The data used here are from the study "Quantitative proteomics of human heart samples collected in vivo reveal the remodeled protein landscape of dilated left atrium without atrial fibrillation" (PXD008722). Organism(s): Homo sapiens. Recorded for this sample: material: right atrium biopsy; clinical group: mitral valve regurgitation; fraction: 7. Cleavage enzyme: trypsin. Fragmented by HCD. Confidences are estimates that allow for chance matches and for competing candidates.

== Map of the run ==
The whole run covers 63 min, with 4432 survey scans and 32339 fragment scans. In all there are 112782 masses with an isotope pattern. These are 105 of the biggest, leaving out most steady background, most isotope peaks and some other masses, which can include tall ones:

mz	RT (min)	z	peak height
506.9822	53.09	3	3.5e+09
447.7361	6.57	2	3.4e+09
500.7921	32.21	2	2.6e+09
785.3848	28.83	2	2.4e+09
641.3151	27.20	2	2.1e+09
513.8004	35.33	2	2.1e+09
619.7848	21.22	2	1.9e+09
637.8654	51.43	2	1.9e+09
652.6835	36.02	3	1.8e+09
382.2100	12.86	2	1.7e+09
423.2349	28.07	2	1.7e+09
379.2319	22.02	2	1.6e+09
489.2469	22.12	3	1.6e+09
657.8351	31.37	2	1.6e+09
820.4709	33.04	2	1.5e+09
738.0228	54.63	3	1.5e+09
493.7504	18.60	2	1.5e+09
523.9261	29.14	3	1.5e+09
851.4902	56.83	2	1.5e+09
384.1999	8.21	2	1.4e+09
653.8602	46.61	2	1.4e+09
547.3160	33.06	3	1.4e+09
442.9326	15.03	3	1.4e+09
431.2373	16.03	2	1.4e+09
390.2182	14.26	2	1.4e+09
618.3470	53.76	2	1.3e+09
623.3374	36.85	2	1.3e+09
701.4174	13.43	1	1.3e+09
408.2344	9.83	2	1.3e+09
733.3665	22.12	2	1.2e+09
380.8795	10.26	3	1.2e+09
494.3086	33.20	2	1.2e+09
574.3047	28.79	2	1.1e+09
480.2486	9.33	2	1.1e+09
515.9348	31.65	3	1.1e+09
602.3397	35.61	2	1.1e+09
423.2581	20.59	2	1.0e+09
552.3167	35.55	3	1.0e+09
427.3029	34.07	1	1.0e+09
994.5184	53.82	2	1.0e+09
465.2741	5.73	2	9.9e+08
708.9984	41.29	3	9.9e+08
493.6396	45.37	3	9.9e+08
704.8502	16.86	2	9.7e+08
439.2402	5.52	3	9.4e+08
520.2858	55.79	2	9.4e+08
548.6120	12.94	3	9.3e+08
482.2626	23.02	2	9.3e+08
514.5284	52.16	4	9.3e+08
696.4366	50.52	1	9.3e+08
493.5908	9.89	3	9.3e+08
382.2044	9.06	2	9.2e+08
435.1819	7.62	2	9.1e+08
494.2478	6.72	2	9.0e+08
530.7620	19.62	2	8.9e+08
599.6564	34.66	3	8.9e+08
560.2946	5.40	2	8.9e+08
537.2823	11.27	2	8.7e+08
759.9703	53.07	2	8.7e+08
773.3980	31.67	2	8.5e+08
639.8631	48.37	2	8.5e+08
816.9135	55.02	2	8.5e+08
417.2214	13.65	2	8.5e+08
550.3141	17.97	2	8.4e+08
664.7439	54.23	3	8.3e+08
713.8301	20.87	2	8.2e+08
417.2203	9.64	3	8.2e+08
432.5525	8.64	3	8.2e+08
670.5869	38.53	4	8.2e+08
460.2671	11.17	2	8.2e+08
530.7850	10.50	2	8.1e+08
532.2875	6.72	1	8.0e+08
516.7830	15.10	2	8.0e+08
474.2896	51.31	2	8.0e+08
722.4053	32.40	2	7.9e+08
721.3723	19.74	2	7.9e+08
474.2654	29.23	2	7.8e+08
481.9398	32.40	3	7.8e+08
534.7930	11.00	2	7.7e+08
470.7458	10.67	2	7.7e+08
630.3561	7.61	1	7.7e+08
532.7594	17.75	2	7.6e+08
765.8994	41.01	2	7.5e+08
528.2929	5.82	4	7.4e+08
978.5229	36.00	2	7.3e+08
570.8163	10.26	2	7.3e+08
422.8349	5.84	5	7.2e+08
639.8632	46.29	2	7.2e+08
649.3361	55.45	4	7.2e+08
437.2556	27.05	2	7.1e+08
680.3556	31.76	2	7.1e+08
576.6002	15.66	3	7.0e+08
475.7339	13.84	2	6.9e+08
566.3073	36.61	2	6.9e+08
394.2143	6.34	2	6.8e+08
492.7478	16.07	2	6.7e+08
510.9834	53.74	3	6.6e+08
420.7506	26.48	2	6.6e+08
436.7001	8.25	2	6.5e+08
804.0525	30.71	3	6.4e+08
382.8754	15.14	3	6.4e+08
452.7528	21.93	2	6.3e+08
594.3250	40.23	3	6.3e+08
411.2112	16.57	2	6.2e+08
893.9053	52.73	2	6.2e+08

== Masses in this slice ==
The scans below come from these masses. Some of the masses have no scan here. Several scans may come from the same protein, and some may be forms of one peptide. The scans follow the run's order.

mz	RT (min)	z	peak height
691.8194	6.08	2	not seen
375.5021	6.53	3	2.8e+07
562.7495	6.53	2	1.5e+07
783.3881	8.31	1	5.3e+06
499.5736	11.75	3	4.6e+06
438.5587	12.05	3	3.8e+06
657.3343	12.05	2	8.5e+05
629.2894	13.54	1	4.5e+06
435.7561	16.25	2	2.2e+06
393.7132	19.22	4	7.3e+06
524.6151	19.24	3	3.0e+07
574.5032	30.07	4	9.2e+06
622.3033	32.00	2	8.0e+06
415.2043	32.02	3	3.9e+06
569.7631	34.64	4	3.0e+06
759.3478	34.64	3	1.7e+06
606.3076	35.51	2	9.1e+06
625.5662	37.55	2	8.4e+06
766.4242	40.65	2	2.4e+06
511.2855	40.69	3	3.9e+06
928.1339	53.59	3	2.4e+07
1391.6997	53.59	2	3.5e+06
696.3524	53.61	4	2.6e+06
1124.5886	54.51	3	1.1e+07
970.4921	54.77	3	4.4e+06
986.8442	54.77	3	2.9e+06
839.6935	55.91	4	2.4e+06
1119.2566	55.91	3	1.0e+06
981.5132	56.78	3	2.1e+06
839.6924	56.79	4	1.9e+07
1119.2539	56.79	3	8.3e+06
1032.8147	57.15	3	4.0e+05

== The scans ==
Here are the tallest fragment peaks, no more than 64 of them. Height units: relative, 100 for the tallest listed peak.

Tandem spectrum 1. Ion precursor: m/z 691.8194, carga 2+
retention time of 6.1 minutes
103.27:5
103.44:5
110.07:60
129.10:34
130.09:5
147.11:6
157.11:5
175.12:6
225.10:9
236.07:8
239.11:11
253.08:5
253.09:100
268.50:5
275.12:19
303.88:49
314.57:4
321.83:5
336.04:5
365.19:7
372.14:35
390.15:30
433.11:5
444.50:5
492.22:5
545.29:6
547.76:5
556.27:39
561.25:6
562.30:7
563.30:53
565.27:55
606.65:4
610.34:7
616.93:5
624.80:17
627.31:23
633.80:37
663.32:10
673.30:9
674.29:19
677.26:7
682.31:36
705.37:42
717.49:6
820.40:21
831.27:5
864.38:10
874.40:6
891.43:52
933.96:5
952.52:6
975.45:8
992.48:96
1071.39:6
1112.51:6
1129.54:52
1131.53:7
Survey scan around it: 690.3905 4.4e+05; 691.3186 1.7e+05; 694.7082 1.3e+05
Interpreted peaks: 147.11 y1 +K, 705.37 y5, 820.40 y6 +D, 891.43 y7 +A, 992.48 y8 +T, 1129.54 y9 +H, 565.27 y9++, 633.80 y10++ +H, 253.09 b2 +DH, 390.15 b3 +H, 677.26 b6 +TAD, 129.10 y1-H2O, 130.09 y1-NH3, 874.40 y7-NH3, 975.45 y8-NH3, 1112.51 y9-NH3, 556.27 y9-H2O++, 624.80 y10-H2O++, 372.14 b3-H2O, 225.10 a2, 682.31 prec-H2O++, 239.11 int HT, 275.12 int HH, 110.07 imm H
ID: DHHTADLC(+57.02)REK isolated at M+1
How sure: secure, 99%
Not ruled out: -

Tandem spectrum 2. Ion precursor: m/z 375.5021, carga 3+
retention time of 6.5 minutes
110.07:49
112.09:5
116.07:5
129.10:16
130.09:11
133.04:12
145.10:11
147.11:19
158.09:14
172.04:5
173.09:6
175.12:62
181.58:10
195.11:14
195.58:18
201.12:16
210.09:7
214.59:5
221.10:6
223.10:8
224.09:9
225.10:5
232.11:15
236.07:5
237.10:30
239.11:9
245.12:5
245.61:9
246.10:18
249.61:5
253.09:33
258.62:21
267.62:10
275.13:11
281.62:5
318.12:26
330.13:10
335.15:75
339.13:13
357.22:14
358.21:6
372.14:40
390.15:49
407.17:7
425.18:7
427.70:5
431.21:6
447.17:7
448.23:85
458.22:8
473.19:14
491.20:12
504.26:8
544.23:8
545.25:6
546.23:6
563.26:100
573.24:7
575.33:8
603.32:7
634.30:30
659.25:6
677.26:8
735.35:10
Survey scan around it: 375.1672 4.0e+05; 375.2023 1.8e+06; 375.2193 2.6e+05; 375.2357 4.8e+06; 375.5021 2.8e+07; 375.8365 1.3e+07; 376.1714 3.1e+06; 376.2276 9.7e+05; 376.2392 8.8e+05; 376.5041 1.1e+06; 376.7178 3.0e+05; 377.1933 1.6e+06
Interpreted peaks: 175.12 y1 +R, 335.15 y2 +C(+57.02), 448.23 y3 +L, 563.26 y4 +D, 634.30 y5 +A, 735.35 y6 +T, 253.09 b2 +DH, 390.15 b3 +H, 195.58 b3++, 491.20 b4 +T, 246.10 b4++, 281.62 b5++ +A, 677.26 b6 +D, 339.13 b6++, 158.09 y1-NH3, 318.12 y2-NH3, 431.21 y3-NH3, 545.25 y4-H2O, 546.23 y4-NH3, 427.70 y7-H2O++, 372.14 b3-H2O, 473.19 b4-H2O, 237.10 b4-H2O++, 544.23 b5-H2O, 659.25 b6-H2O, 330.13 b6-H2O++, 225.10 a2, 145.10 int TA-CO, 173.09 int TA, 221.10 int HT-H2O, 239.11 int HT, 275.13 int HH, 425.18 int HTAD, 110.07 imm H, 112.09 imm R-NH3, 133.04 imm C(cam)
ID: DHHTADLC(+57.02)R
How sure: secure, 99%
Not ruled out: -

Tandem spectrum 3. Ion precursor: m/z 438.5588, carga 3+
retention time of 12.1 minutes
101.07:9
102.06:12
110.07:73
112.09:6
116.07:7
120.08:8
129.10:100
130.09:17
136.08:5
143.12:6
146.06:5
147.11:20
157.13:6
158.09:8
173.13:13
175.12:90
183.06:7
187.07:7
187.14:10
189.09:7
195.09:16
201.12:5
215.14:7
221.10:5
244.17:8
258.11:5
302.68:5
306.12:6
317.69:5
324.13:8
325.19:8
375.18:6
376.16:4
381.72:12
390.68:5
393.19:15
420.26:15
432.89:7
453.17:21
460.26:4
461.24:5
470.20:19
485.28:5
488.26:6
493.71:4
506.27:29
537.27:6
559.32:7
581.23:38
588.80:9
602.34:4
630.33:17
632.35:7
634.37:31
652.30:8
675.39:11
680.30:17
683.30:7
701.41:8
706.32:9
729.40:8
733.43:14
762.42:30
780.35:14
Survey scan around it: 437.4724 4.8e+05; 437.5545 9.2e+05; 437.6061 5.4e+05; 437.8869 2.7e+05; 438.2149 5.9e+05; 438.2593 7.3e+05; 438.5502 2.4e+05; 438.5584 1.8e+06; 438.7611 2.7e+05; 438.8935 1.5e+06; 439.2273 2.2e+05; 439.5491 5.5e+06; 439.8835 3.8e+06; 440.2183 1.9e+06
Interpreted peaks: 175.12 y1 +R, 393.19 y2 +W(+31.99), 506.27 y3 +I, 634.37 y4 +K, 317.69 y4++, 733.43 y5 +V, 588.80 y9++, 195.09 b2 +HG, 324.13 b3 +E, 453.17 b4 +E, 581.23 b5 +Q, 680.30 b6 +V, 461.24 b8++ +KI, 158.09 y1-NH3, 375.18 y2-H2O, 376.16 y2-NH3, 488.26 y3-H2O, 306.12 b3-H2O, 652.30 a6, 432.89 prec-NH3+++, 187.07 int GE, 258.11 int EQ, 460.26 int KIW(+31.99), 559.32 int VKIW(+31.99), 101.07 imm Q, 102.06 imm E, 110.07 imm H, 112.09 imm R-NH3
ID: HGEEQVKIW(+31.99)R
How sure: probable, 90%
Not ruled out: -

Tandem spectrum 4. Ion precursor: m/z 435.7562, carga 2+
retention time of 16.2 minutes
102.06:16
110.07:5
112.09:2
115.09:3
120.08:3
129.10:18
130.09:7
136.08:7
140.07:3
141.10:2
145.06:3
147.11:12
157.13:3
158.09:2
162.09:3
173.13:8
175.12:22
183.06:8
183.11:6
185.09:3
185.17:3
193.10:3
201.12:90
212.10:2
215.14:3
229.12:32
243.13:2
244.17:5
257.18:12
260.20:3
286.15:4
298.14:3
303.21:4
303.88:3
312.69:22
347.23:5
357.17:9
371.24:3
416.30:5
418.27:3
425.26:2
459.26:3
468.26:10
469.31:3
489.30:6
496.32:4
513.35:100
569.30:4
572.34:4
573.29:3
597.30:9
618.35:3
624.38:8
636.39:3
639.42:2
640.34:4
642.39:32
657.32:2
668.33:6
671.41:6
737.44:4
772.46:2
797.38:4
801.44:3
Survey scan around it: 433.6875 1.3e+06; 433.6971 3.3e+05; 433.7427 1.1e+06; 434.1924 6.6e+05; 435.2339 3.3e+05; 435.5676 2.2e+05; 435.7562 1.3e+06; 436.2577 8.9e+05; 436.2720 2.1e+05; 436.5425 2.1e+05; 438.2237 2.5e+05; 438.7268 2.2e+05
Interpreted peaks: 175.12 y1 +R, 303.21 y2 +K, 416.30 y3 +L, 513.35 y4 +P, 257.18 y4++, 642.39 y5 +E, 229.12 b2 +DL, 158.09 y1-NH3, 496.32 y4-NH3, 624.38 y5-H2O, 312.69 y5-H2O++, 201.12 a2, 215.14 int LE-CO, 243.13 int LE, 102.06 imm E, 112.09 imm R-NH3
ID: DLEPLKR
How sure: probable, 95%
Not ruled out: -
Another precursor seems to contribute: ETVREAEAASIK (3+), giving 147.11 y1, 260.20 y2, 347.23 y3, 418.27 y4, 489.30 y5, 618.35 y6

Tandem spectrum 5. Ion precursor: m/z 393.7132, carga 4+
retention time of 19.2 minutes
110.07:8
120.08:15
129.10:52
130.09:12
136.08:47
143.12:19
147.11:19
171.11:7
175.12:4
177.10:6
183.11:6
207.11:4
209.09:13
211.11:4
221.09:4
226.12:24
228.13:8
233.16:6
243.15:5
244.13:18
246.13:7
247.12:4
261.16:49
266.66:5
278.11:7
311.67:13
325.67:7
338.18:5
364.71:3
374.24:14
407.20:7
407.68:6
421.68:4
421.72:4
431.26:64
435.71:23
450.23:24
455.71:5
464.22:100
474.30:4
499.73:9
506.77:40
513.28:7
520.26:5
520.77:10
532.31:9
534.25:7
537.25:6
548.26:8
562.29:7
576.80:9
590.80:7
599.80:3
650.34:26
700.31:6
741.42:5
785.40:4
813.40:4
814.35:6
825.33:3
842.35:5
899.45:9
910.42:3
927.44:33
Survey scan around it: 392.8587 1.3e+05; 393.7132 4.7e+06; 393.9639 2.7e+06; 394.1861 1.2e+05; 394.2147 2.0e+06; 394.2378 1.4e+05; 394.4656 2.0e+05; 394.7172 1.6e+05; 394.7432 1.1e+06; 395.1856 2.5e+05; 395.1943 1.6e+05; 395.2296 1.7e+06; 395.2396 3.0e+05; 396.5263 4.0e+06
Interpreted peaks: 147.11 y1 +K, 261.16 y2 +N, 374.24 y3 +L, 431.26 y4 +G, 532.31 y5 +T, 266.66 y5++, 228.13 b2 +LN, 513.28 b4 +ER, 650.34 b5 +H, 325.67 b5++, 813.40 b6 +Y, 407.20 b6++, 435.71 b7++ +G, 927.44 b8 +G, 464.22 b8++, 520.77 b9++ +L, 599.80 b11++ +TG, 129.10 y1-H2O, 130.09 y1-NH3, 243.15 y2-H2O, 244.13 y2-NH3, 741.42 y8-H2O, 211.11 b2-NH3, 910.42 b8-NH3, 455.71 b8-NH3++, 562.29 b10-H2O++, 590.80 b11-H2O++, 785.40 a6, 899.45 a8, 143.12 int GL-CO, 171.11 int GL, 221.09 int YG, 278.11 int YGG, 537.25 int NERH, 110.07 imm H, 136.08 imm Y
ID: LNERHYGGLTGLNK
How sure: secure, 99%
Not ruled out: -

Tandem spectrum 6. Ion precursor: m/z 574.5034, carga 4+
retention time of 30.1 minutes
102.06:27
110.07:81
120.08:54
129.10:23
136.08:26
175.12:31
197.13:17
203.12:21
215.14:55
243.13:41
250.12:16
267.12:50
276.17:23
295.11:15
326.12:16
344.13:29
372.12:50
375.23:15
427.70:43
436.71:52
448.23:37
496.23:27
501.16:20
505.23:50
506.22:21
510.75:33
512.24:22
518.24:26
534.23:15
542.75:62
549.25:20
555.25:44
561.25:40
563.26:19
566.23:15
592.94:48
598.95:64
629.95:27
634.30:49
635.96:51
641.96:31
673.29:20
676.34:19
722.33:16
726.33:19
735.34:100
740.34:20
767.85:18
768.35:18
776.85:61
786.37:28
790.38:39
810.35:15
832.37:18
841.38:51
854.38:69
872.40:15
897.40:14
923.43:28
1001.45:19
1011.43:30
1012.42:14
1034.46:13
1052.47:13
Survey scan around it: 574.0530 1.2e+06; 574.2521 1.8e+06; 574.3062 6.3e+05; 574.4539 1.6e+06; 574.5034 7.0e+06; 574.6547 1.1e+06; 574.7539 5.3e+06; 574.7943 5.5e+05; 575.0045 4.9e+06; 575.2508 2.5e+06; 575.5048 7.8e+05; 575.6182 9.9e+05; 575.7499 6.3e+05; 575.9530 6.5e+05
Compared with scan 2, the neutral mass is about 1170.50 Da heavier. The peaks in common include that scan's y1, y3, y4, y5 and y6.
Interpreted peaks: 175.12 y1 +R, 448.23 y3 +LC(+57.02), 563.26 y4 +D, 634.30 y5 +A, 735.34 y6 +T, 872.40 y7 +H, 436.71 y7++, 505.23 y8++ +H, 726.33 y12++, 776.85 y13++ +T, 518.24 y13+++, 841.38 y14++ +E, 561.25 y14+++, 598.95 y15+++ +L, 641.96 y16+++ +E, 372.12 b3 +C(+39.99)DL, 501.16 b4 +E, 427.70 y7-H2O++, 496.23 y8-H2O++, 767.85 y13-H2O++, 768.35 y13-NH3++, 832.37 y14-H2O++, 344.13 a3, 215.14 int LE-CO, 243.13 int LE, 102.06 imm E, 110.07 imm H
ID: C(+39.99)DLELETNGRDHHTADLC(+57.02)R
How sure: favoured, 70%
Not ruled out: other (outside chance, 30%)

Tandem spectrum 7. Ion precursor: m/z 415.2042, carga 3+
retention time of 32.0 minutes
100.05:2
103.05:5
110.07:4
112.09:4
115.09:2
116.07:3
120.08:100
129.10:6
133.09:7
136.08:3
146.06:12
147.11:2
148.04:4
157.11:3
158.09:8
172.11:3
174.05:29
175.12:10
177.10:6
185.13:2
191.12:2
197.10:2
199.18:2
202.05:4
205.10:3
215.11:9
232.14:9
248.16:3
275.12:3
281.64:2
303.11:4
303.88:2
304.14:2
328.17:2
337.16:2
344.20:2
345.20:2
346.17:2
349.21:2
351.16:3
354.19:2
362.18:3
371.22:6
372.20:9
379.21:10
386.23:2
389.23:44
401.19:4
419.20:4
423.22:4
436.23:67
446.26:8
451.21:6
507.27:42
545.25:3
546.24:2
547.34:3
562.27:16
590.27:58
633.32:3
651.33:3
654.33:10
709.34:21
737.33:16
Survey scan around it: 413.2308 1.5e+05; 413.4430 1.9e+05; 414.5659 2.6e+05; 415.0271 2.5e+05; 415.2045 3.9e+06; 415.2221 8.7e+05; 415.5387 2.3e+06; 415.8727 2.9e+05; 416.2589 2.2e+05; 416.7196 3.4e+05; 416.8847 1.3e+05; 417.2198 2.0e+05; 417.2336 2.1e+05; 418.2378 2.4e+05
Interpreted peaks: 175.12 y1 +R, 232.14 y2 +G, 379.21 y3 +F, 436.23 y4 +G, 507.27 y5 +A, 654.33 y6 +F, 372.20 b4, 590.27 b5 +W(+31.99), 737.33 b6 +F, 157.11 y1-H2O, 158.09 y1-NH3, 215.11 y2-NH3, 362.18 y3-NH3, 419.20 y4-NH3, 197.10 b2-NH3, 354.19 b4-H2O, 344.20 a4, 562.27 a5, 709.34 a6, 177.10 int GF-CO, 205.10 int GF, 112.09 imm R-NH3, 120.08 imm F
ID: RGGTW(+31.99)FAGFGR
How sure: probable, 90%
Not ruled out: -

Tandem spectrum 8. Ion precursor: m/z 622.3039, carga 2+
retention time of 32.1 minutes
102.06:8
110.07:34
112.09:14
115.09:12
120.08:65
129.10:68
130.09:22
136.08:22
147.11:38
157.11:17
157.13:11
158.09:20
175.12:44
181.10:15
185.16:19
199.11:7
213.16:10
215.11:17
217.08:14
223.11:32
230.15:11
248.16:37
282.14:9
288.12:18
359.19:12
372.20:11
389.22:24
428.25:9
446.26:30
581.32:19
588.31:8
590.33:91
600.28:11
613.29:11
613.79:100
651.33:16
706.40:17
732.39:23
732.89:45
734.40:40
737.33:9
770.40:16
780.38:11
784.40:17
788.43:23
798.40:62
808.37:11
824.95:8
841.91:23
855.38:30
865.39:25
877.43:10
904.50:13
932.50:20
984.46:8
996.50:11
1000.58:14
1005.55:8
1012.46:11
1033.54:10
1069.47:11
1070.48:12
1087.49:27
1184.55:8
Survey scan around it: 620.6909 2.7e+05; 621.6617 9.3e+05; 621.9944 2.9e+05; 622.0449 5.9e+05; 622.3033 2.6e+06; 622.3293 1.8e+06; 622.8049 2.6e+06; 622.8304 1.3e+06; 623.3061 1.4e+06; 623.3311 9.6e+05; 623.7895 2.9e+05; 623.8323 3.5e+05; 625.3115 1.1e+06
Same neutral mass as scan 7, at another charge and at about the same time. Shared peaks include scan 7's b4, b6 and y1.
Interpreted peaks: 175.12 y1 +R, 1087.49 y10, 372.20 b4, 737.33 b6 +W(+31.99)F, 808.37 b7 +A, 865.39 b8 +G, 1012.46 b9 +F, 1069.47 b10 +G, 157.11 y1-H2O, 158.09 y1-NH3, 215.11 y2-NH3, 855.38 y7-NH3, 1070.48 y10-NH3, 780.38 a7, 984.46 a9, 613.29 prec-H2O++, 613.79 prec-NH3++, 112.09 imm R-NH3, 120.08 imm F
ID: RGGTW(+31.99)FAGFGR
How sure: probable, 90%
Not ruled out: -

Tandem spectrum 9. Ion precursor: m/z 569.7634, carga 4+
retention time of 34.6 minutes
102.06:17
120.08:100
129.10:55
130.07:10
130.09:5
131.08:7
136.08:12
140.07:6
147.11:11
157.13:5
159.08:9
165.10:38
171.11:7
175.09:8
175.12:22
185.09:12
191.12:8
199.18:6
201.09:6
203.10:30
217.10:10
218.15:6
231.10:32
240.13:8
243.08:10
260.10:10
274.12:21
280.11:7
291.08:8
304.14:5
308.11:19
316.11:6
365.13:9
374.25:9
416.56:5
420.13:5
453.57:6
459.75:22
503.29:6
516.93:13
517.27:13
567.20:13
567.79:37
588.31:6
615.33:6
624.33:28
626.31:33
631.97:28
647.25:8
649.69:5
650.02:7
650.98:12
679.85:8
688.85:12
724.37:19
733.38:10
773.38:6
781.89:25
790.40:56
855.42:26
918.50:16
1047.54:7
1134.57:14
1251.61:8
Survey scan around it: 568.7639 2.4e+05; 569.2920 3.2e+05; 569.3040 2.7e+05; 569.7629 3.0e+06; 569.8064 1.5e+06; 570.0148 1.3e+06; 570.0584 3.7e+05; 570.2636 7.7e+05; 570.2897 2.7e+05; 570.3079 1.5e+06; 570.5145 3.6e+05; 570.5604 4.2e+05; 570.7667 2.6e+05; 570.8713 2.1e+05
Interpreted peaks: 175.12 y1 +R, 374.25 y3 +AK, 503.29 y4 +E, 733.38 y6 +TE, 790.40 y7 +G, 918.50 y8 +K, 459.75 y8++, 1047.54 y9 +E, 1134.57 y10 +S, 567.79 y10++, 624.33 y11++ +L, 416.56 y11+++, 688.85 y12++ +E, 724.37 y13++ +A, 781.89 y14++ +D, 855.42 y15++ +F, 308.11 b2 +FC(+57.02), 365.13 b3 +G, 567.20 b4 +W(+15.99), 773.38 y7-NH3, 615.33 y11-H2O++, 679.85 y12-H2O++, 280.11 a2, 131.08 int GT-CO, 159.08 int GT, 201.09 int AE, 203.10 int TE-CO, 231.10 int TE, 260.10 int GW(+15.99), 316.11 int DAE, 420.13 int C(+57.02)GW(+15.99), 102.06 imm E, 120.08 imm F
ID: FC(+57.02)GW(+15.99)FDAELSEKGTEEAKR
How sure: probable, 90%
Not ruled out: -

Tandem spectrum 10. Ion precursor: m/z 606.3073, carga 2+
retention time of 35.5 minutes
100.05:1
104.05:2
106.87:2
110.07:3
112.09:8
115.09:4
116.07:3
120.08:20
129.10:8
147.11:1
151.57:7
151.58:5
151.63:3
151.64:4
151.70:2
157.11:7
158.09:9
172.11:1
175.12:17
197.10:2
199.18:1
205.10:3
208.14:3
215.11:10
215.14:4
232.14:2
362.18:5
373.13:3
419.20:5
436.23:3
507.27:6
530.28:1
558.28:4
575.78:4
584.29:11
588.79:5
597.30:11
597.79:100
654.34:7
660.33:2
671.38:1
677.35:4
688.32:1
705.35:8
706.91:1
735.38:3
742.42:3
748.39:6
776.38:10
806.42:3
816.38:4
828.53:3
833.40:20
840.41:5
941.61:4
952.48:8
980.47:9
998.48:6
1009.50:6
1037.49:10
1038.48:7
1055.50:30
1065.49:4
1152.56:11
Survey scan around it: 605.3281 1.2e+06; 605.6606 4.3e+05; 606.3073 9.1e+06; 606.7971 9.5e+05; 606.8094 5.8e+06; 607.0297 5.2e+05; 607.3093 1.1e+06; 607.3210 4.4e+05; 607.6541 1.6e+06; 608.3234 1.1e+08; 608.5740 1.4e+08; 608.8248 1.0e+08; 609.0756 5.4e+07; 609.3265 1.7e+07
Relative to scan 7, the neutral mass is about 31.99 Da lighter. Recurring here: that scan's y1, y2, y4, y5 and y6. Shifted by that mass: that scan's b5 to 558.28, b6 to 705.35.
Interpreted peaks: 175.12 y1 +R, 232.14 y2 +G, 436.23 y4 +GF, 507.27 y5 +A, 654.34 y6 +F, 840.41 y7 +W, 998.48 y9 +GT, 1055.50 y10 +G, 558.28 b5, 705.35 b6 +F, 776.38 b7 +A, 833.40 b8 +G, 980.47 b9 +F, 1037.49 b10 +G, 157.11 y1-H2O, 158.09 y1-NH3, 215.11 y2-NH3, 362.18 y3-NH3, 419.20 y4-NH3, 1038.48 y10-NH3, 197.10 b2-NH3, 688.32 b6-NH3, 816.38 b8-NH3, 530.28 a5, 677.35 a6, 748.39 a7, 952.48 a9, 1009.50 a10, 597.30 prec-H2O++, 597.79 prec-NH3++, 205.10 int GF, 112.09 imm R-NH3, 120.08 imm F
ID: RGGTWFAGFGR
How sure: secure, 99%
Not ruled out: -

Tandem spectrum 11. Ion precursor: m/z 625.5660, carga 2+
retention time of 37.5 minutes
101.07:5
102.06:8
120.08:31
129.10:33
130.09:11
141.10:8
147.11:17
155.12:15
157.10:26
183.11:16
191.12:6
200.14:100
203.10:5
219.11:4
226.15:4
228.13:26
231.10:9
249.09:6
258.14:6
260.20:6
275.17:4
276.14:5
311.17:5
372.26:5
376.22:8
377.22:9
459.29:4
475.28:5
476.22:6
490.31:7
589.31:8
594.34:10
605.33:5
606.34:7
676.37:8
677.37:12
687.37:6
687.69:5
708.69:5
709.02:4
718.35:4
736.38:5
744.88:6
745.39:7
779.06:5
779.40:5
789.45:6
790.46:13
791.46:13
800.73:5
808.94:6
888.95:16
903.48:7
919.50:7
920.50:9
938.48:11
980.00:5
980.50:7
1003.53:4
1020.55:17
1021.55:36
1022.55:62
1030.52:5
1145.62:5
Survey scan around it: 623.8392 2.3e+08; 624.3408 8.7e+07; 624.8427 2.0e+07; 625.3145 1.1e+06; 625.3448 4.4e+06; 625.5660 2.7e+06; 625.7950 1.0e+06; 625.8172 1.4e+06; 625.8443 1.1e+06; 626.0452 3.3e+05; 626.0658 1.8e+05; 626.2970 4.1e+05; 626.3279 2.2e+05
Interpreted peaks: none made
ID: not identified

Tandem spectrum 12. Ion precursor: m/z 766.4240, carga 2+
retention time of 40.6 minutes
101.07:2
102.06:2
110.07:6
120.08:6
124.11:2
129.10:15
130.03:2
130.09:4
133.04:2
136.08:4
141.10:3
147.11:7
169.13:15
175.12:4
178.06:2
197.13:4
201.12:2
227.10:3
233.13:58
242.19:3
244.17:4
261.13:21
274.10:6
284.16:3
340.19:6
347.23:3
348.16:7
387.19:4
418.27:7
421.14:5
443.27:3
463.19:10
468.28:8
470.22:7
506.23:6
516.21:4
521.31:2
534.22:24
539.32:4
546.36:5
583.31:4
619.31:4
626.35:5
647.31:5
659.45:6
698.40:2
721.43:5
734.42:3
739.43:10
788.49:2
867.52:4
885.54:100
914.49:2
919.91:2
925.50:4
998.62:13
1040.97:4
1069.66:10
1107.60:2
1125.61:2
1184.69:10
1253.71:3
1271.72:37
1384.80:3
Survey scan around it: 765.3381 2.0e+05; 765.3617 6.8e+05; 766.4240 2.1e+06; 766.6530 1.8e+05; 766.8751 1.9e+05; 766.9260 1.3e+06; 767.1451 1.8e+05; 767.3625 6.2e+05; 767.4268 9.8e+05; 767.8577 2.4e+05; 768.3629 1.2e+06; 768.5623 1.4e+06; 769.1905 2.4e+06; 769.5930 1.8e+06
Interpreted peaks: 147.11 y1 +K, 347.23 y3 +SI, 418.27 y4 +A, 546.36 y5 +K, 659.45 y6 +L, 788.49 y7 +E, 885.54 y8 +P, 443.27 y8++, 998.62 y9 +I, 1069.66 y10 +A, 1184.69 y11 +D, 1271.72 y12 +S, 1384.80 y13 +I, 261.13 b2 +M(+15.99)I, 348.16 b3 +S, 463.19 b4 +D, 534.22 b5 +A, 647.31 b6 +I, 129.10 y1-H2O, 130.09 y1-NH3, 242.19 y2-H2O, 867.52 y8-H2O, 1253.71 y12-H2O, 197.13 b2-CH4SO, 284.16 b3-CH4SO, 470.22 b5-CH4SO, 516.21 b5-H2O, 583.31 b6-CH4SO, 233.13 a2, 506.23 a5, 619.31 a6, 734.42 prec-CH4SO++, 201.12 int IS, 227.10 int PE, 274.10 int SDA, 340.19 int IPE, 387.19 int ISDA, 468.28 int PELK, 539.32 int PELKA, 626.35 int PELKAS, 102.06 imm E
ID: M(+15.99)ISDAIPELKASIK
How sure: secure, 99%
Not ruled out: -

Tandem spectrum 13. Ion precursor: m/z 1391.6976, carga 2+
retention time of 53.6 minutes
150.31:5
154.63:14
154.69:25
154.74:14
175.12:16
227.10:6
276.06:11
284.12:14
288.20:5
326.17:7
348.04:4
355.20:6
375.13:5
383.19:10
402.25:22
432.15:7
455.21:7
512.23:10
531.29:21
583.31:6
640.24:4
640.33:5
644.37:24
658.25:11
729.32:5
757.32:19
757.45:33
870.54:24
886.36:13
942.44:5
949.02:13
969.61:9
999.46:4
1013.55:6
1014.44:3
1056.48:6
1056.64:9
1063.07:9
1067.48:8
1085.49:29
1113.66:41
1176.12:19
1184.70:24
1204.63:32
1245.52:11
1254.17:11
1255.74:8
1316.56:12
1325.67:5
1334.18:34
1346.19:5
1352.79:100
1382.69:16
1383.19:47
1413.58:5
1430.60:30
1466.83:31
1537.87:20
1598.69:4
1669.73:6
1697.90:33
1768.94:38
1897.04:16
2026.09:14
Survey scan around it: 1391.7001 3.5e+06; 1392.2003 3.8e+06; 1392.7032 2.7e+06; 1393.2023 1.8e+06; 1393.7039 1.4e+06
Interpreted peaks: 175.12 y1 +R, 288.20 y2 +L, 402.25 y3 +N, 531.29 y4 +E, 644.37 y5 +L, 757.45 y6 +L, 870.54 y7 +I, 969.61 y8 +V, 1056.64 y9 +S, 1113.66 y10 +G, 1184.70 y11 +A, 1255.74 y12 +A, 1352.79 y13 +P, 1466.83 y14 +N, 1537.87 y15 +A, 1697.90 y16 +C(+57.02), 1768.94 y17 +A, 1897.04 y18 +K, 949.02 y18++, 2026.09 y19 +E, 1013.55 y19++, 1063.07 y20++ +V, 1176.12 y22++ +PE, 1204.63 y23++ +G, 1254.17 y24++ +V, 1334.18 y25++ +C(+57.02), 276.06 b2 +DC(+57.02), 375.13 b3 +V, 432.15 b4 +G, 658.25 b6 +PE, 757.32 b7 +V, 886.36 b8 +E, 1085.49 b10 +KA, 1245.52 b11 +C(+57.02), 1316.56 b12 +A, 1430.60 b13 +N, 1598.69 b15 +PA, 1669.73 b16 +A, 1325.67 y25-NH3++, 640.24 b6-H2O, 1067.48 b10-H2O, 1413.58 b13-NH3, 729.32 a7, 1382.69 prec-H2O++, 1383.19 prec-NH3++, 227.10 int PE, 284.12 int GPE, 326.17 int PEV, 383.19 int VGPE, 455.21 int PEVE, 583.31 int PEVEK
ID: DC(+57.02)VGPEVEKAC(+57.02)ANPAAGSVILLENLR
How sure: secure, 99%
Not ruled out: -

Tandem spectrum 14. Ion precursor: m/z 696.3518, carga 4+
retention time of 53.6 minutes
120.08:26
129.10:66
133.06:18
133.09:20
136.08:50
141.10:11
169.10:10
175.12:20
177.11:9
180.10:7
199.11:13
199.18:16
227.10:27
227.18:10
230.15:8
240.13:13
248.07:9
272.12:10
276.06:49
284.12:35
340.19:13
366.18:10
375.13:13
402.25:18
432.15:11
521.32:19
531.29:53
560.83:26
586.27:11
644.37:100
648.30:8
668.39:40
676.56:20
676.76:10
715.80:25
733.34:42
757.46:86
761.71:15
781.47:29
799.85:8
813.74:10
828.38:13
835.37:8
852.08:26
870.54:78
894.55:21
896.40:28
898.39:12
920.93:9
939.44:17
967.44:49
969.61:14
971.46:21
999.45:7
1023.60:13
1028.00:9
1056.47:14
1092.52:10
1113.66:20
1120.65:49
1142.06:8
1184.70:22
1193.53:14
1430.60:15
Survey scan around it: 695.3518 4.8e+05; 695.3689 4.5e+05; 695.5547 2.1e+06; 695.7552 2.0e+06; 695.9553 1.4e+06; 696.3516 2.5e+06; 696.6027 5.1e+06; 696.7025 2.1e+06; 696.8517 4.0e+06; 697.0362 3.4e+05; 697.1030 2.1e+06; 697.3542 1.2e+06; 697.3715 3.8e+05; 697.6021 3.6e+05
Same neutral mass as scan 13, at another charge and at about the same time. Shared peaks include scan 13's y3, y4, y5, y6, y7, y8, y10 and y11.
Interpreted peaks: 175.12 y1 +R, 402.25 y3 +NL, 531.29 y4 +E, 644.37 y5 +L, 757.46 y6 +L, 870.54 y7 +I, 969.61 y8 +V, 1113.66 y10 +GS, 1184.70 y11 +A, 276.06 b2 +DC(+57.02), 375.13 b3 +V, 432.15 b4 +G, 1430.60 b13, 715.80 b13++, 799.85 b15++ +PA, 835.37 b16++ +A, 668.39 y13-NH3++, 898.39 b18-H2O++, 248.07 a2, 141.10 int PA-CO, 169.10 int PA, 199.11 int PE-CO, 199.18 int IL-CO, 227.10 int PE, 227.18 int IL, 240.13 int PAA, 284.12 int GPE
ID: DC(+57.02)VGPEVEKAC(+57.02)ANPAAGSVILLENLR
How sure: secure, 99%
Not ruled out: -

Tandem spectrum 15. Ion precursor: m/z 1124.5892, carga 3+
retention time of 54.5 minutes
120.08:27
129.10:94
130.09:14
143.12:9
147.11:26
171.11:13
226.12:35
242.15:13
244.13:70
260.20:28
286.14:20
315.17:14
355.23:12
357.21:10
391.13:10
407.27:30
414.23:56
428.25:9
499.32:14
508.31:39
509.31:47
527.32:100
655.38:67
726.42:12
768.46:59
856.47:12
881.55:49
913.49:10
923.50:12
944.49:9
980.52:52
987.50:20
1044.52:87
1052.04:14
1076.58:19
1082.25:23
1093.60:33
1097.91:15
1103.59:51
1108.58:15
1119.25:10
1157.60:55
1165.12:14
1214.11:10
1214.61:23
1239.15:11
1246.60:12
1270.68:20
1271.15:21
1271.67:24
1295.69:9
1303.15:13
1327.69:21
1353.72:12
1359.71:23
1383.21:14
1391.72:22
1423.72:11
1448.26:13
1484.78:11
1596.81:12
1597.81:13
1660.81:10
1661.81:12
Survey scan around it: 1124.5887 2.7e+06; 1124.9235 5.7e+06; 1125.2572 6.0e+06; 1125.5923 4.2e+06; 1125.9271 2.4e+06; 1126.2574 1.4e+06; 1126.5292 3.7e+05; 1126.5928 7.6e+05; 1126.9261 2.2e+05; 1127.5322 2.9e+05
Interpreted peaks: 147.11 y1 +K, 260.20 y2 +L, 407.27 y3 +F, 508.31 y4 +T, 726.42 y6 +AF, 987.50 y9 +GGM(+15.99), 1044.52 y10 +G, 1157.60 y11 +I, 1270.68 y12 +I, 171.11 b2 +VA, 286.14 b3 +D, 414.23 b4 +K, 527.32 b5 +I, 655.38 b6 +Q, 768.46 b7 +L, 881.55 b8 +I, 129.10 y1-H2O, 130.09 y1-NH3, 923.50 y9-CH4SO, 980.52 y10-CH4SO, 1093.60 y11-CH4SO, 509.31 b5-H2O, 1423.72 b26-H2O++, 143.12 a2, 499.32 a5, 242.15 int IQ, 244.13 int DK, 315.17 int ADK, 355.23 int IQL, 357.21 int DKI, 428.25 int ADKI, 120.08 imm F
ID: VADKIQLINNM(+31.99)LDKVNEMIIGGGM(+15.99)AFTFLK
How sure: uncertain, 50%
Not ruled out: VADKIQLINNMLDKVNEM(+31.99)IIGGGM(+15.99)AFTFLK (outside chance, 35%); other (outside chance, 15%)
The site of the modification is ambiguous.

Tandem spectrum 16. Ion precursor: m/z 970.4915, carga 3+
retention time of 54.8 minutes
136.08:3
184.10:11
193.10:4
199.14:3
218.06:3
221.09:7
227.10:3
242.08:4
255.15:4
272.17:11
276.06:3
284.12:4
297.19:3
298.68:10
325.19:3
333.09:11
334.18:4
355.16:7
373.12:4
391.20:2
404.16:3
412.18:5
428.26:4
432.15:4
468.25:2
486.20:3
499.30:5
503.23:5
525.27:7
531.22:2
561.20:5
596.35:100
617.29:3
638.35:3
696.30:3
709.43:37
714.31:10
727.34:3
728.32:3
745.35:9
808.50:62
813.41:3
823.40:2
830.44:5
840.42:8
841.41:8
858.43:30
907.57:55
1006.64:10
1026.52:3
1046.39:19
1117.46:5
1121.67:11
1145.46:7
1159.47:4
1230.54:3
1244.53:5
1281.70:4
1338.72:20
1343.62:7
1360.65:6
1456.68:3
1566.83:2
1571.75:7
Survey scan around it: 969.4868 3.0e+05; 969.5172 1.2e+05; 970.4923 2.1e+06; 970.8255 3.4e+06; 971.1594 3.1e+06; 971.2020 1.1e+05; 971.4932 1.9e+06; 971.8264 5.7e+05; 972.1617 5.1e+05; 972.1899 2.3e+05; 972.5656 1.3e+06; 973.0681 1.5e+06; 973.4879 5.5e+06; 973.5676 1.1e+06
Interpreted peaks: 272.17 y2 +PR, 428.26 y4 +GV, 499.30 y5 +A, 596.35 y6 +P, 298.68 y6++, 709.43 y7 +I, 808.50 y8 +V, 907.57 y9 +V, 1006.64 y10 +V, 1121.67 y11 +D, 1281.70 y12 +C(+57.02), 1338.72 y13 +G, 1566.83 y14 +K(+100.02), 1026.52 y18++, 221.09 b2 +GY, 334.18 b3 +L, 391.20 b4 +G, 617.29 b6 +PE, 745.35 b7 +Q, 858.43 b8 +L, 1230.54 b11 +PDC(+57.02), 1343.62 b12 +L, 1571.75 b13 +K(+100.02), 255.15 y2-NH3, 727.34 b7-H2O, 728.32 b7-NH3, 840.42 b8-H2O, 841.41 b8-NH3, 193.10 a2, 830.44 a8, 199.14 int VV, 218.06 int GC(+57.02), 227.10 int PE, 276.06 int DC(+57.02), 284.12 int GPE, 325.19 int PAGV, 333.09 int GC(+57.02)D, 355.16 int PEQ, 373.12 int PDC(+57.02), 412.18 int GPEQ, 432.15 int GC(+57.02)DV, 468.25 int PEQL, 486.20 int LPDC(+57.02), 561.20 int K(+100.02)GC(+57.02)D, 714.31 int PDC(+57.02)LK(+100.02), 136.08 imm Y
ID: GYLGPEQLPDC(+57.02)LK(+100.02)GC(+57.02)DVVVIPAGVPR
How sure: probable, 90%
Not ruled out: -

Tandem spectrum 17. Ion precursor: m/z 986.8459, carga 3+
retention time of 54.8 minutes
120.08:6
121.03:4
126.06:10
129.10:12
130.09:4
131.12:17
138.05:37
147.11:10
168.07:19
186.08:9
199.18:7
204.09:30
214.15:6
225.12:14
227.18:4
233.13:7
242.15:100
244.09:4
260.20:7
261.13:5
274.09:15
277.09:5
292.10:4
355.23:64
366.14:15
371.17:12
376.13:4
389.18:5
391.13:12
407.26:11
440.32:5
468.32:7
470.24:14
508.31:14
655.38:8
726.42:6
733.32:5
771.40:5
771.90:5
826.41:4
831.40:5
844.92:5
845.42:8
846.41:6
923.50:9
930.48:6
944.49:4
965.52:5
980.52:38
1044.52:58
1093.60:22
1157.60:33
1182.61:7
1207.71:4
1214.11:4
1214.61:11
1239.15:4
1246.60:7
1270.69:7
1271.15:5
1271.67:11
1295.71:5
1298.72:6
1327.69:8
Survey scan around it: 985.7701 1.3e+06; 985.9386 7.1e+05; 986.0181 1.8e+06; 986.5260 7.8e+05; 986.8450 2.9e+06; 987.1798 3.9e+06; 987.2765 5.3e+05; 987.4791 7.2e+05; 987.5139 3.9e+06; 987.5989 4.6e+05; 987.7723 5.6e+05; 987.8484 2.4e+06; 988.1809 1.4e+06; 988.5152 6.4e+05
Interpreted peaks: 147.11 y1 +K, 260.20 y2 +L, 407.26 y3 +F, 508.31 y4 +T, 655.38 y5 +F, 726.42 y6 +A, 944.49 y17++, 242.15 b2 +IQ, 355.23 b3 +L, 468.32 b4 +I, 1298.72 b11, 771.40 b13++ +NE, 129.10 y1-H2O, 130.09 y1-NH3, 225.12 b2-NH3, 826.41 b7-NH3, 1182.61 b10-NH3, 214.15 a2, 440.32 a4, 376.13 int NNM(+15.99), 120.08 imm F, 771.90 b13++ M+1
ID: IQLINNM(+15.99)LDKVNEM(+31.99)IIGGGMAFTFLK
How sure: outside chance, 25%
Not ruled out: IQLINNM(+15.99)LDKVNEMIIGGGM(+31.99)AFTFLK (outside chance, 15%); other (uncertain, 60%)
The site of the modification is ambiguous.

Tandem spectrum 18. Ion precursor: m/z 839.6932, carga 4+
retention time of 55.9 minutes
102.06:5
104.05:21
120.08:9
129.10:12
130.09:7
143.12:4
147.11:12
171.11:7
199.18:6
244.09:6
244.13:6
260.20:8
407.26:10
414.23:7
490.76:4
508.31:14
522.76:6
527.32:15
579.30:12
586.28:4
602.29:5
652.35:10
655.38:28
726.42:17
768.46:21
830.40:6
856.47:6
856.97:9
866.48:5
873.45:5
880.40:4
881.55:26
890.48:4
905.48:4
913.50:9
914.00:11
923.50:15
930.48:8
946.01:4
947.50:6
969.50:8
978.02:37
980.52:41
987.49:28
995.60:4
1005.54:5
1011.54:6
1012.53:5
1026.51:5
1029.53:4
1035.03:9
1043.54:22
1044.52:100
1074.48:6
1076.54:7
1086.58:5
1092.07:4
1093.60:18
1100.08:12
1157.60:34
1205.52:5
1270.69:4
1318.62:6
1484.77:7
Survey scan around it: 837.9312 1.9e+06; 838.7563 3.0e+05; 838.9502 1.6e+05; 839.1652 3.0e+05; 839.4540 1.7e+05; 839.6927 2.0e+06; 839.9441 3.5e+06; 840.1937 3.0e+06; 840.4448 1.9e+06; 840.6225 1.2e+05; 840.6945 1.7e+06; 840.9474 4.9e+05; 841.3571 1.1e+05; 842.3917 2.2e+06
Interpreted peaks: 147.11 y1 +K, 260.20 y2 +L, 407.26 y3 +F, 508.31 y4 +T, 726.42 y6 +AF, 873.45 y7 +M(+15.99), 930.48 y8 +G, 987.49 y9 +G, 1044.52 y10 +G, 522.76 y10++, 1157.60 y11 +I, 579.30 y11++, 1270.69 y12 +I, 171.11 b2 +VA, 414.23 b4 +DK, 527.32 b5 +I, 655.38 b6 +Q, 768.46 b7 +L, 881.55 b8 +I, 995.60 b9 +N, 1484.77 b13, 856.47 b15++ +KV, 913.50 b16++ +N, 978.02 b17++ +E, 652.35 b17+++, 1043.54 b18++ +M, 1100.08 b19++ +I, 129.10 y1-H2O, 130.09 y1-NH3, 866.48 y8-CH4SO, 923.50 y9-CH4SO, 980.52 y10-CH4SO, 1026.51 y10-H2O, 490.76 y10-CH4SO++, 1093.60 y11-CH4SO, 1035.03 b18-NH3++, 143.12 a2, 244.09 int NE, 244.13 int DK, 102.06 imm E, 104.05 imm M, 120.08 imm F, 856.97 b15++ M+1, 914.00 b16++ M+1
ID: VADKIQLINNM(+15.99)LDKVNEMIIGGGM(+15.99)AFTFLK
How sure: secure, 99%
Not ruled out: -

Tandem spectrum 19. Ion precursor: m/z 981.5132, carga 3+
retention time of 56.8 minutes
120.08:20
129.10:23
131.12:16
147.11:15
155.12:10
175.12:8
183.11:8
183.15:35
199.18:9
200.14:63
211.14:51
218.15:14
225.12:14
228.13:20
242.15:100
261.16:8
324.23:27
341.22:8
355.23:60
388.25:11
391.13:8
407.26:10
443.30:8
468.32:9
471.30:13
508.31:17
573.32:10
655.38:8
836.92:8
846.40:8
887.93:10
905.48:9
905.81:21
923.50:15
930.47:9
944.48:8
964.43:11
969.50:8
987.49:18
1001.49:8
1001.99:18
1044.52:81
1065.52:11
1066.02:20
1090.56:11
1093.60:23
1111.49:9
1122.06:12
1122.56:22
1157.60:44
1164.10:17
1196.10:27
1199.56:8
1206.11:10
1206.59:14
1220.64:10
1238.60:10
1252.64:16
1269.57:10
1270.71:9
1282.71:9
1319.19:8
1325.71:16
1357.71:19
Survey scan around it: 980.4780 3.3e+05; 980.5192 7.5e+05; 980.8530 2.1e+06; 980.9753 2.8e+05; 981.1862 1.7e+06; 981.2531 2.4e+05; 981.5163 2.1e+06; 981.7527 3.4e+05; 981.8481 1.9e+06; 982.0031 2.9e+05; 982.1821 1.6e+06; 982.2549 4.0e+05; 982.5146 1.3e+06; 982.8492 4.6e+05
Compared with scan 18, the neutral mass is about 413.23 Da lighter. Shared peaks include that scan's y1, y3, y4, y8, y9, y10 and y11. Moved by the same mass, divided by the ion's charge: that scan's b6 to 242.15 (b2 here), b7 to 355.23 (b3 here), b8 to 468.32 (b4 here), b18++ to 836.92 (b14++ here).
Interpreted peaks: 147.11 y1 +K, 407.26 y3 +FL, 508.31 y4 +T, 655.38 y5 +F, 930.47 y8 +GM(+15.99)A, 987.49 y9 +G, 1044.52 y10 +G, 1157.60 y11 +I, 1001.99 y18++, 242.15 b2 +IQ, 355.23 b3 +L, 468.32 b4 +I, 1282.71 b11, 836.92 b14++ +NEM(+15.99), 129.10 y1-H2O, 1093.60 y11-CH4SO, 225.12 b2-NH3, 923.50 b8-NH3, 200.14 int IN-CO, 228.13 int IN, 261.16 int FL, 341.22 int LIN, 391.13 int NEM(+15.99), 120.08 imm F
ID: IQLINNMLDKVNEM(+15.99)IIGGGM(+15.99)AFTFLK
How sure: secure, 98%
Not ruled out: -

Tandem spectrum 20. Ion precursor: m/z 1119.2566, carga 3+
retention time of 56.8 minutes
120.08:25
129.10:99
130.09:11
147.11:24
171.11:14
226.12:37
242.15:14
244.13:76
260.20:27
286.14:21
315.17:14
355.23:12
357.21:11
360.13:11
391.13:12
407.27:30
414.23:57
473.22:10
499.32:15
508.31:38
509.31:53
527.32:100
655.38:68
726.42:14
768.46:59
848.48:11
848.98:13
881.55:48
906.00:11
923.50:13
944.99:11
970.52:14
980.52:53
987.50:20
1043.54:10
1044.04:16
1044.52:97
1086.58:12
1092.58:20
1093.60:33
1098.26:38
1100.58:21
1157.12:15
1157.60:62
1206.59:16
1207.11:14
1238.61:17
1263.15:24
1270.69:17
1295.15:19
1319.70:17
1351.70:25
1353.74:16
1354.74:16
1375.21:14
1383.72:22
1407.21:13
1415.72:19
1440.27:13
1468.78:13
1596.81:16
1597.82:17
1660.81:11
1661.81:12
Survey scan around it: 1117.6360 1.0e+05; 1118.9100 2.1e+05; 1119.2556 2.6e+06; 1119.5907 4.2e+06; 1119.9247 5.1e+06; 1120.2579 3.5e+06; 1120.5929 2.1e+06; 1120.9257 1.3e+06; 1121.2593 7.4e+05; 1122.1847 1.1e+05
Same neutral mass as scan 18, in a different charge state. A modification may sit on another residue here, which would move the fragments between the two sites. Shared peaks include scan 18's y2, y3, y4, y6, y9, y10, y11 and y12.
Interpreted peaks: 147.11 y1 +K, 260.20 y2 +L, 407.27 y3 +F, 508.31 y4 +T, 726.42 y6 +AF, 987.50 y9 +GGM(+15.99), 1044.52 y10 +G, 1157.60 y11 +I, 1270.69 y12 +I, 1660.81 y15 +NEM(+15.99), 171.11 b2 +VA, 286.14 b3 +D, 414.23 b4 +K, 527.32 b5 +I, 655.38 b6 +Q, 768.46 b7 +L, 881.55 b8 +I, 1468.78 b13, 848.48 b15++ +KV, 1043.54 b18++ +NEM(+15.99), 129.10 y1-H2O, 130.09 y1-NH3, 923.50 y9-CH4SO, 980.52 y10-CH4SO, 1093.60 y11-CH4SO, 509.31 b5-H2O, 1415.72 b26-H2O++, 1596.81 b29-NH3++, 499.32 a5, 242.15 int IQ, 244.13 int DK, 315.17 int ADK, 355.23 int IQL, 357.21 int DKI, 360.13 int NNM, 391.13 int NEM(+15.99), 473.22 int INNM, 120.08 imm F, 848.98 b15++ M+1, 1044.04 b18++ M+1, 1661.81 y15 M+1
ID: VADKIQLINNMLDKVNEM(+15.99)IIGGGM(+15.99)AFTFLK
How sure: secure, 99%
Not ruled out: -

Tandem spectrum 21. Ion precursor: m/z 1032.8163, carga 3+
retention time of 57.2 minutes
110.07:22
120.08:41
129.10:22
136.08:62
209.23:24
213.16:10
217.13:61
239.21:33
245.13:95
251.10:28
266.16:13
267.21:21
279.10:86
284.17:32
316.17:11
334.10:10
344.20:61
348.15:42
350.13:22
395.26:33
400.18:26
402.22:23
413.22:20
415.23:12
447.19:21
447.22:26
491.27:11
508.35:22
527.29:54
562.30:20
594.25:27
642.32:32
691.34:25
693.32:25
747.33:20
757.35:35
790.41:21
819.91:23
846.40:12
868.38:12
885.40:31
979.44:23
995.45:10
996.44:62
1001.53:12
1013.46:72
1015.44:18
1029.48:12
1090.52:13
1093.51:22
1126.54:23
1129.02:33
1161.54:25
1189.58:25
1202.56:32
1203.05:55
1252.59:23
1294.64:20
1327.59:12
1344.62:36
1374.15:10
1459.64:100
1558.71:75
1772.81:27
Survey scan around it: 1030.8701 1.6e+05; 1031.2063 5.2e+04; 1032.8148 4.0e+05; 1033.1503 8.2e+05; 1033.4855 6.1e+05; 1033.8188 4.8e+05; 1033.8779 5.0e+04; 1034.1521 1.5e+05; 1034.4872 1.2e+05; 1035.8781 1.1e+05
Interpreted peaks: 284.17 y2 +HK, 527.29 y5 +GSV, 642.32 y6 +D, 757.35 y7 +D, 885.40 y8 +Q, 1013.46 y9 +Q, 1126.54 y10 +I, 1344.62 y11 +W(+31.99), 1459.64 y12 +D, 1558.71 y13 +V, 1772.81 y15 +DV, 979.44 y17++ +NA, 1093.51 y19++ +EV, 1129.02 y20++ +A, 1202.56 y21++ +F, 1374.15 y24++ +PFV, 279.10 b2 +YD, 350.13 b3 +A, 447.19 b4 +P, 594.25 b5 +F, 693.32 b6 +V, 129.10 y1-H2O, 266.16 y2-H2O, 868.38 y8-NH3, 995.45 y9-H2O, 996.44 y9-NH3, 1327.59 y11-NH3, 251.10 a2, 217.13 int PF-CO, 245.13 int PF, 316.17 int APF, 334.10 int DW(+31.99), 344.20 int PFV, 348.15 int FAE, 400.18 int VNAD, 415.23 int APFV, 447.22 int VFAE, 491.27 int PFVF, 562.30 int PFVFA, 691.34 int PFVFAE, 110.07 imm H, 120.08 imm F, 136.08 imm Y, 1203.05 y21++ M+1
ID: YDAPFVFAEVNADVVDW(+31.99)IQQDDGSVHK
How sure: probable, 90%
Not ruled out: -

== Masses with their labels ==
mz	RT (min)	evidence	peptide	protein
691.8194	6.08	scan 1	DHHTADLC(+57.02)REK isolated at M+1	TGM2
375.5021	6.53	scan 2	DHHTADLC(+57.02)R	TGM2
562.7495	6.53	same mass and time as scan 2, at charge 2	DHHTADLC(+57.02)R	TGM2
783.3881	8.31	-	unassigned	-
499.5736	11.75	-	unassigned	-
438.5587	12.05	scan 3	HGEEQVKIW(+31.99)R	PGAM2
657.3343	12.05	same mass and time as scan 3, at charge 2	HGEEQVKIW(+31.99)R	PGAM2
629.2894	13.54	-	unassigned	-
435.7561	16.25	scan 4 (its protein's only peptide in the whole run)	DLEPLKR	UBA7 (rests on one peptide)
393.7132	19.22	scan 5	LNERHYGGLTGLNK	PGAM2 (or a close relative)
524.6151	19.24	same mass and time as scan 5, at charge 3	LNERHYGGLTGLNK	PGAM2 (or a close relative)
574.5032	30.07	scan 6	C(+39.99)DLELETNGRDHHTADLC(+57.02)R (uncertain)	TGM2, if the peptide is right
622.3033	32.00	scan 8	RGGTW(+31.99)FAGFGR	NDUFV1
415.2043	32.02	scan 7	RGGTW(+31.99)FAGFGR	NDUFV1
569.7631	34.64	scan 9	FC(+57.02)GW(+15.99)FDAELSEKGTEEAKR	PGAM2
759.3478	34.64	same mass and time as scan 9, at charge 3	FC(+57.02)GW(+15.99)FDAELSEKGTEEAKR	PGAM2
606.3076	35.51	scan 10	RGGTWFAGFGR	NDUFV1
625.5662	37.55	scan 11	unassigned	-
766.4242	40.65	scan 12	M(+15.99)ISDAIPELKASIK	MDH2
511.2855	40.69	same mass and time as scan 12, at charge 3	M(+15.99)ISDAIPELKASIK	MDH2
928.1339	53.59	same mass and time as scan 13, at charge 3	DC(+57.02)VGPEVEKAC(+57.02)ANPAAGSVILLENLR	PGK1
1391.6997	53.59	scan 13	DC(+57.02)VGPEVEKAC(+57.02)ANPAAGSVILLENLR	PGK1
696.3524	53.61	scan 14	DC(+57.02)VGPEVEKAC(+57.02)ANPAAGSVILLENLR	PGK1
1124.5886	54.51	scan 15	VADKIQLINNM(+31.99)LDKVNEMIIGGGM(+15.99)AFTFLK (site uncertain)	PGK1
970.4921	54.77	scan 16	GYLGPEQLPDC(+57.02)LK(+100.02)GC(+57.02)DVVVIPAGVPR	MDH2
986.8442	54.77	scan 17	IQLINNM(+15.99)LDKVNEM(+31.99)IIGGGMAFTFLK (only a guess)	PGK1, if the peptide is right
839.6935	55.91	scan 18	VADKIQLINNM(+15.99)LDKVNEMIIGGGM(+15.99)AFTFLK	PGK1
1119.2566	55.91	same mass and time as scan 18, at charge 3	VADKIQLINNM(+15.99)LDKVNEMIIGGGM(+15.99)AFTFLK	PGK1
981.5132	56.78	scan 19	IQLINNMLDKVNEM(+15.99)IIGGGM(+15.99)AFTFLK	PGK1
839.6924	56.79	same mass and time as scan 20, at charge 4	VADKIQLINNMLDKVNEM(+15.99)IIGGGM(+15.99)AFTFLK	PGK1
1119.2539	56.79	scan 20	VADKIQLINNMLDKVNEM(+15.99)IIGGGM(+15.99)AFTFLK	PGK1
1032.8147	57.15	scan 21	YDAPFVFAEVNADVVDW(+31.99)IQQDDGSVHK	TGM2

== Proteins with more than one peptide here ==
- Scans 1, 2 and 21: 3 peptides of Protein-glutamine gamma-glutamyltransferase 2 (TGM2, P21980). These scans cover residues 20-30 and 388-414 of its 687 residues. Scan 6 may belong here too.
- Scans 3, 5 and 9: 3 peptides of Phosphoglycerate mutase 2 (PGAM2, P15259). These scans cover residues 22-40, 87-100 and 107-116 of its 253 residues. 1 of the peptides could also come from a close relative.
- Scans 12 and 16: 2 peptides of Malate dehydrogenase, mitochondrial (MDH2, P40926). These scans cover residues 79-104 and 315-328 of its 338 residues.
- Scans 13, 14, 15, 18, 19 and 20: 3 peptides of Phosphoglycerate kinase 1 (PGK1, P00558). These scans cover residues 98-123 and 217-246 of its 417 residues. Scan 17 may belong here too.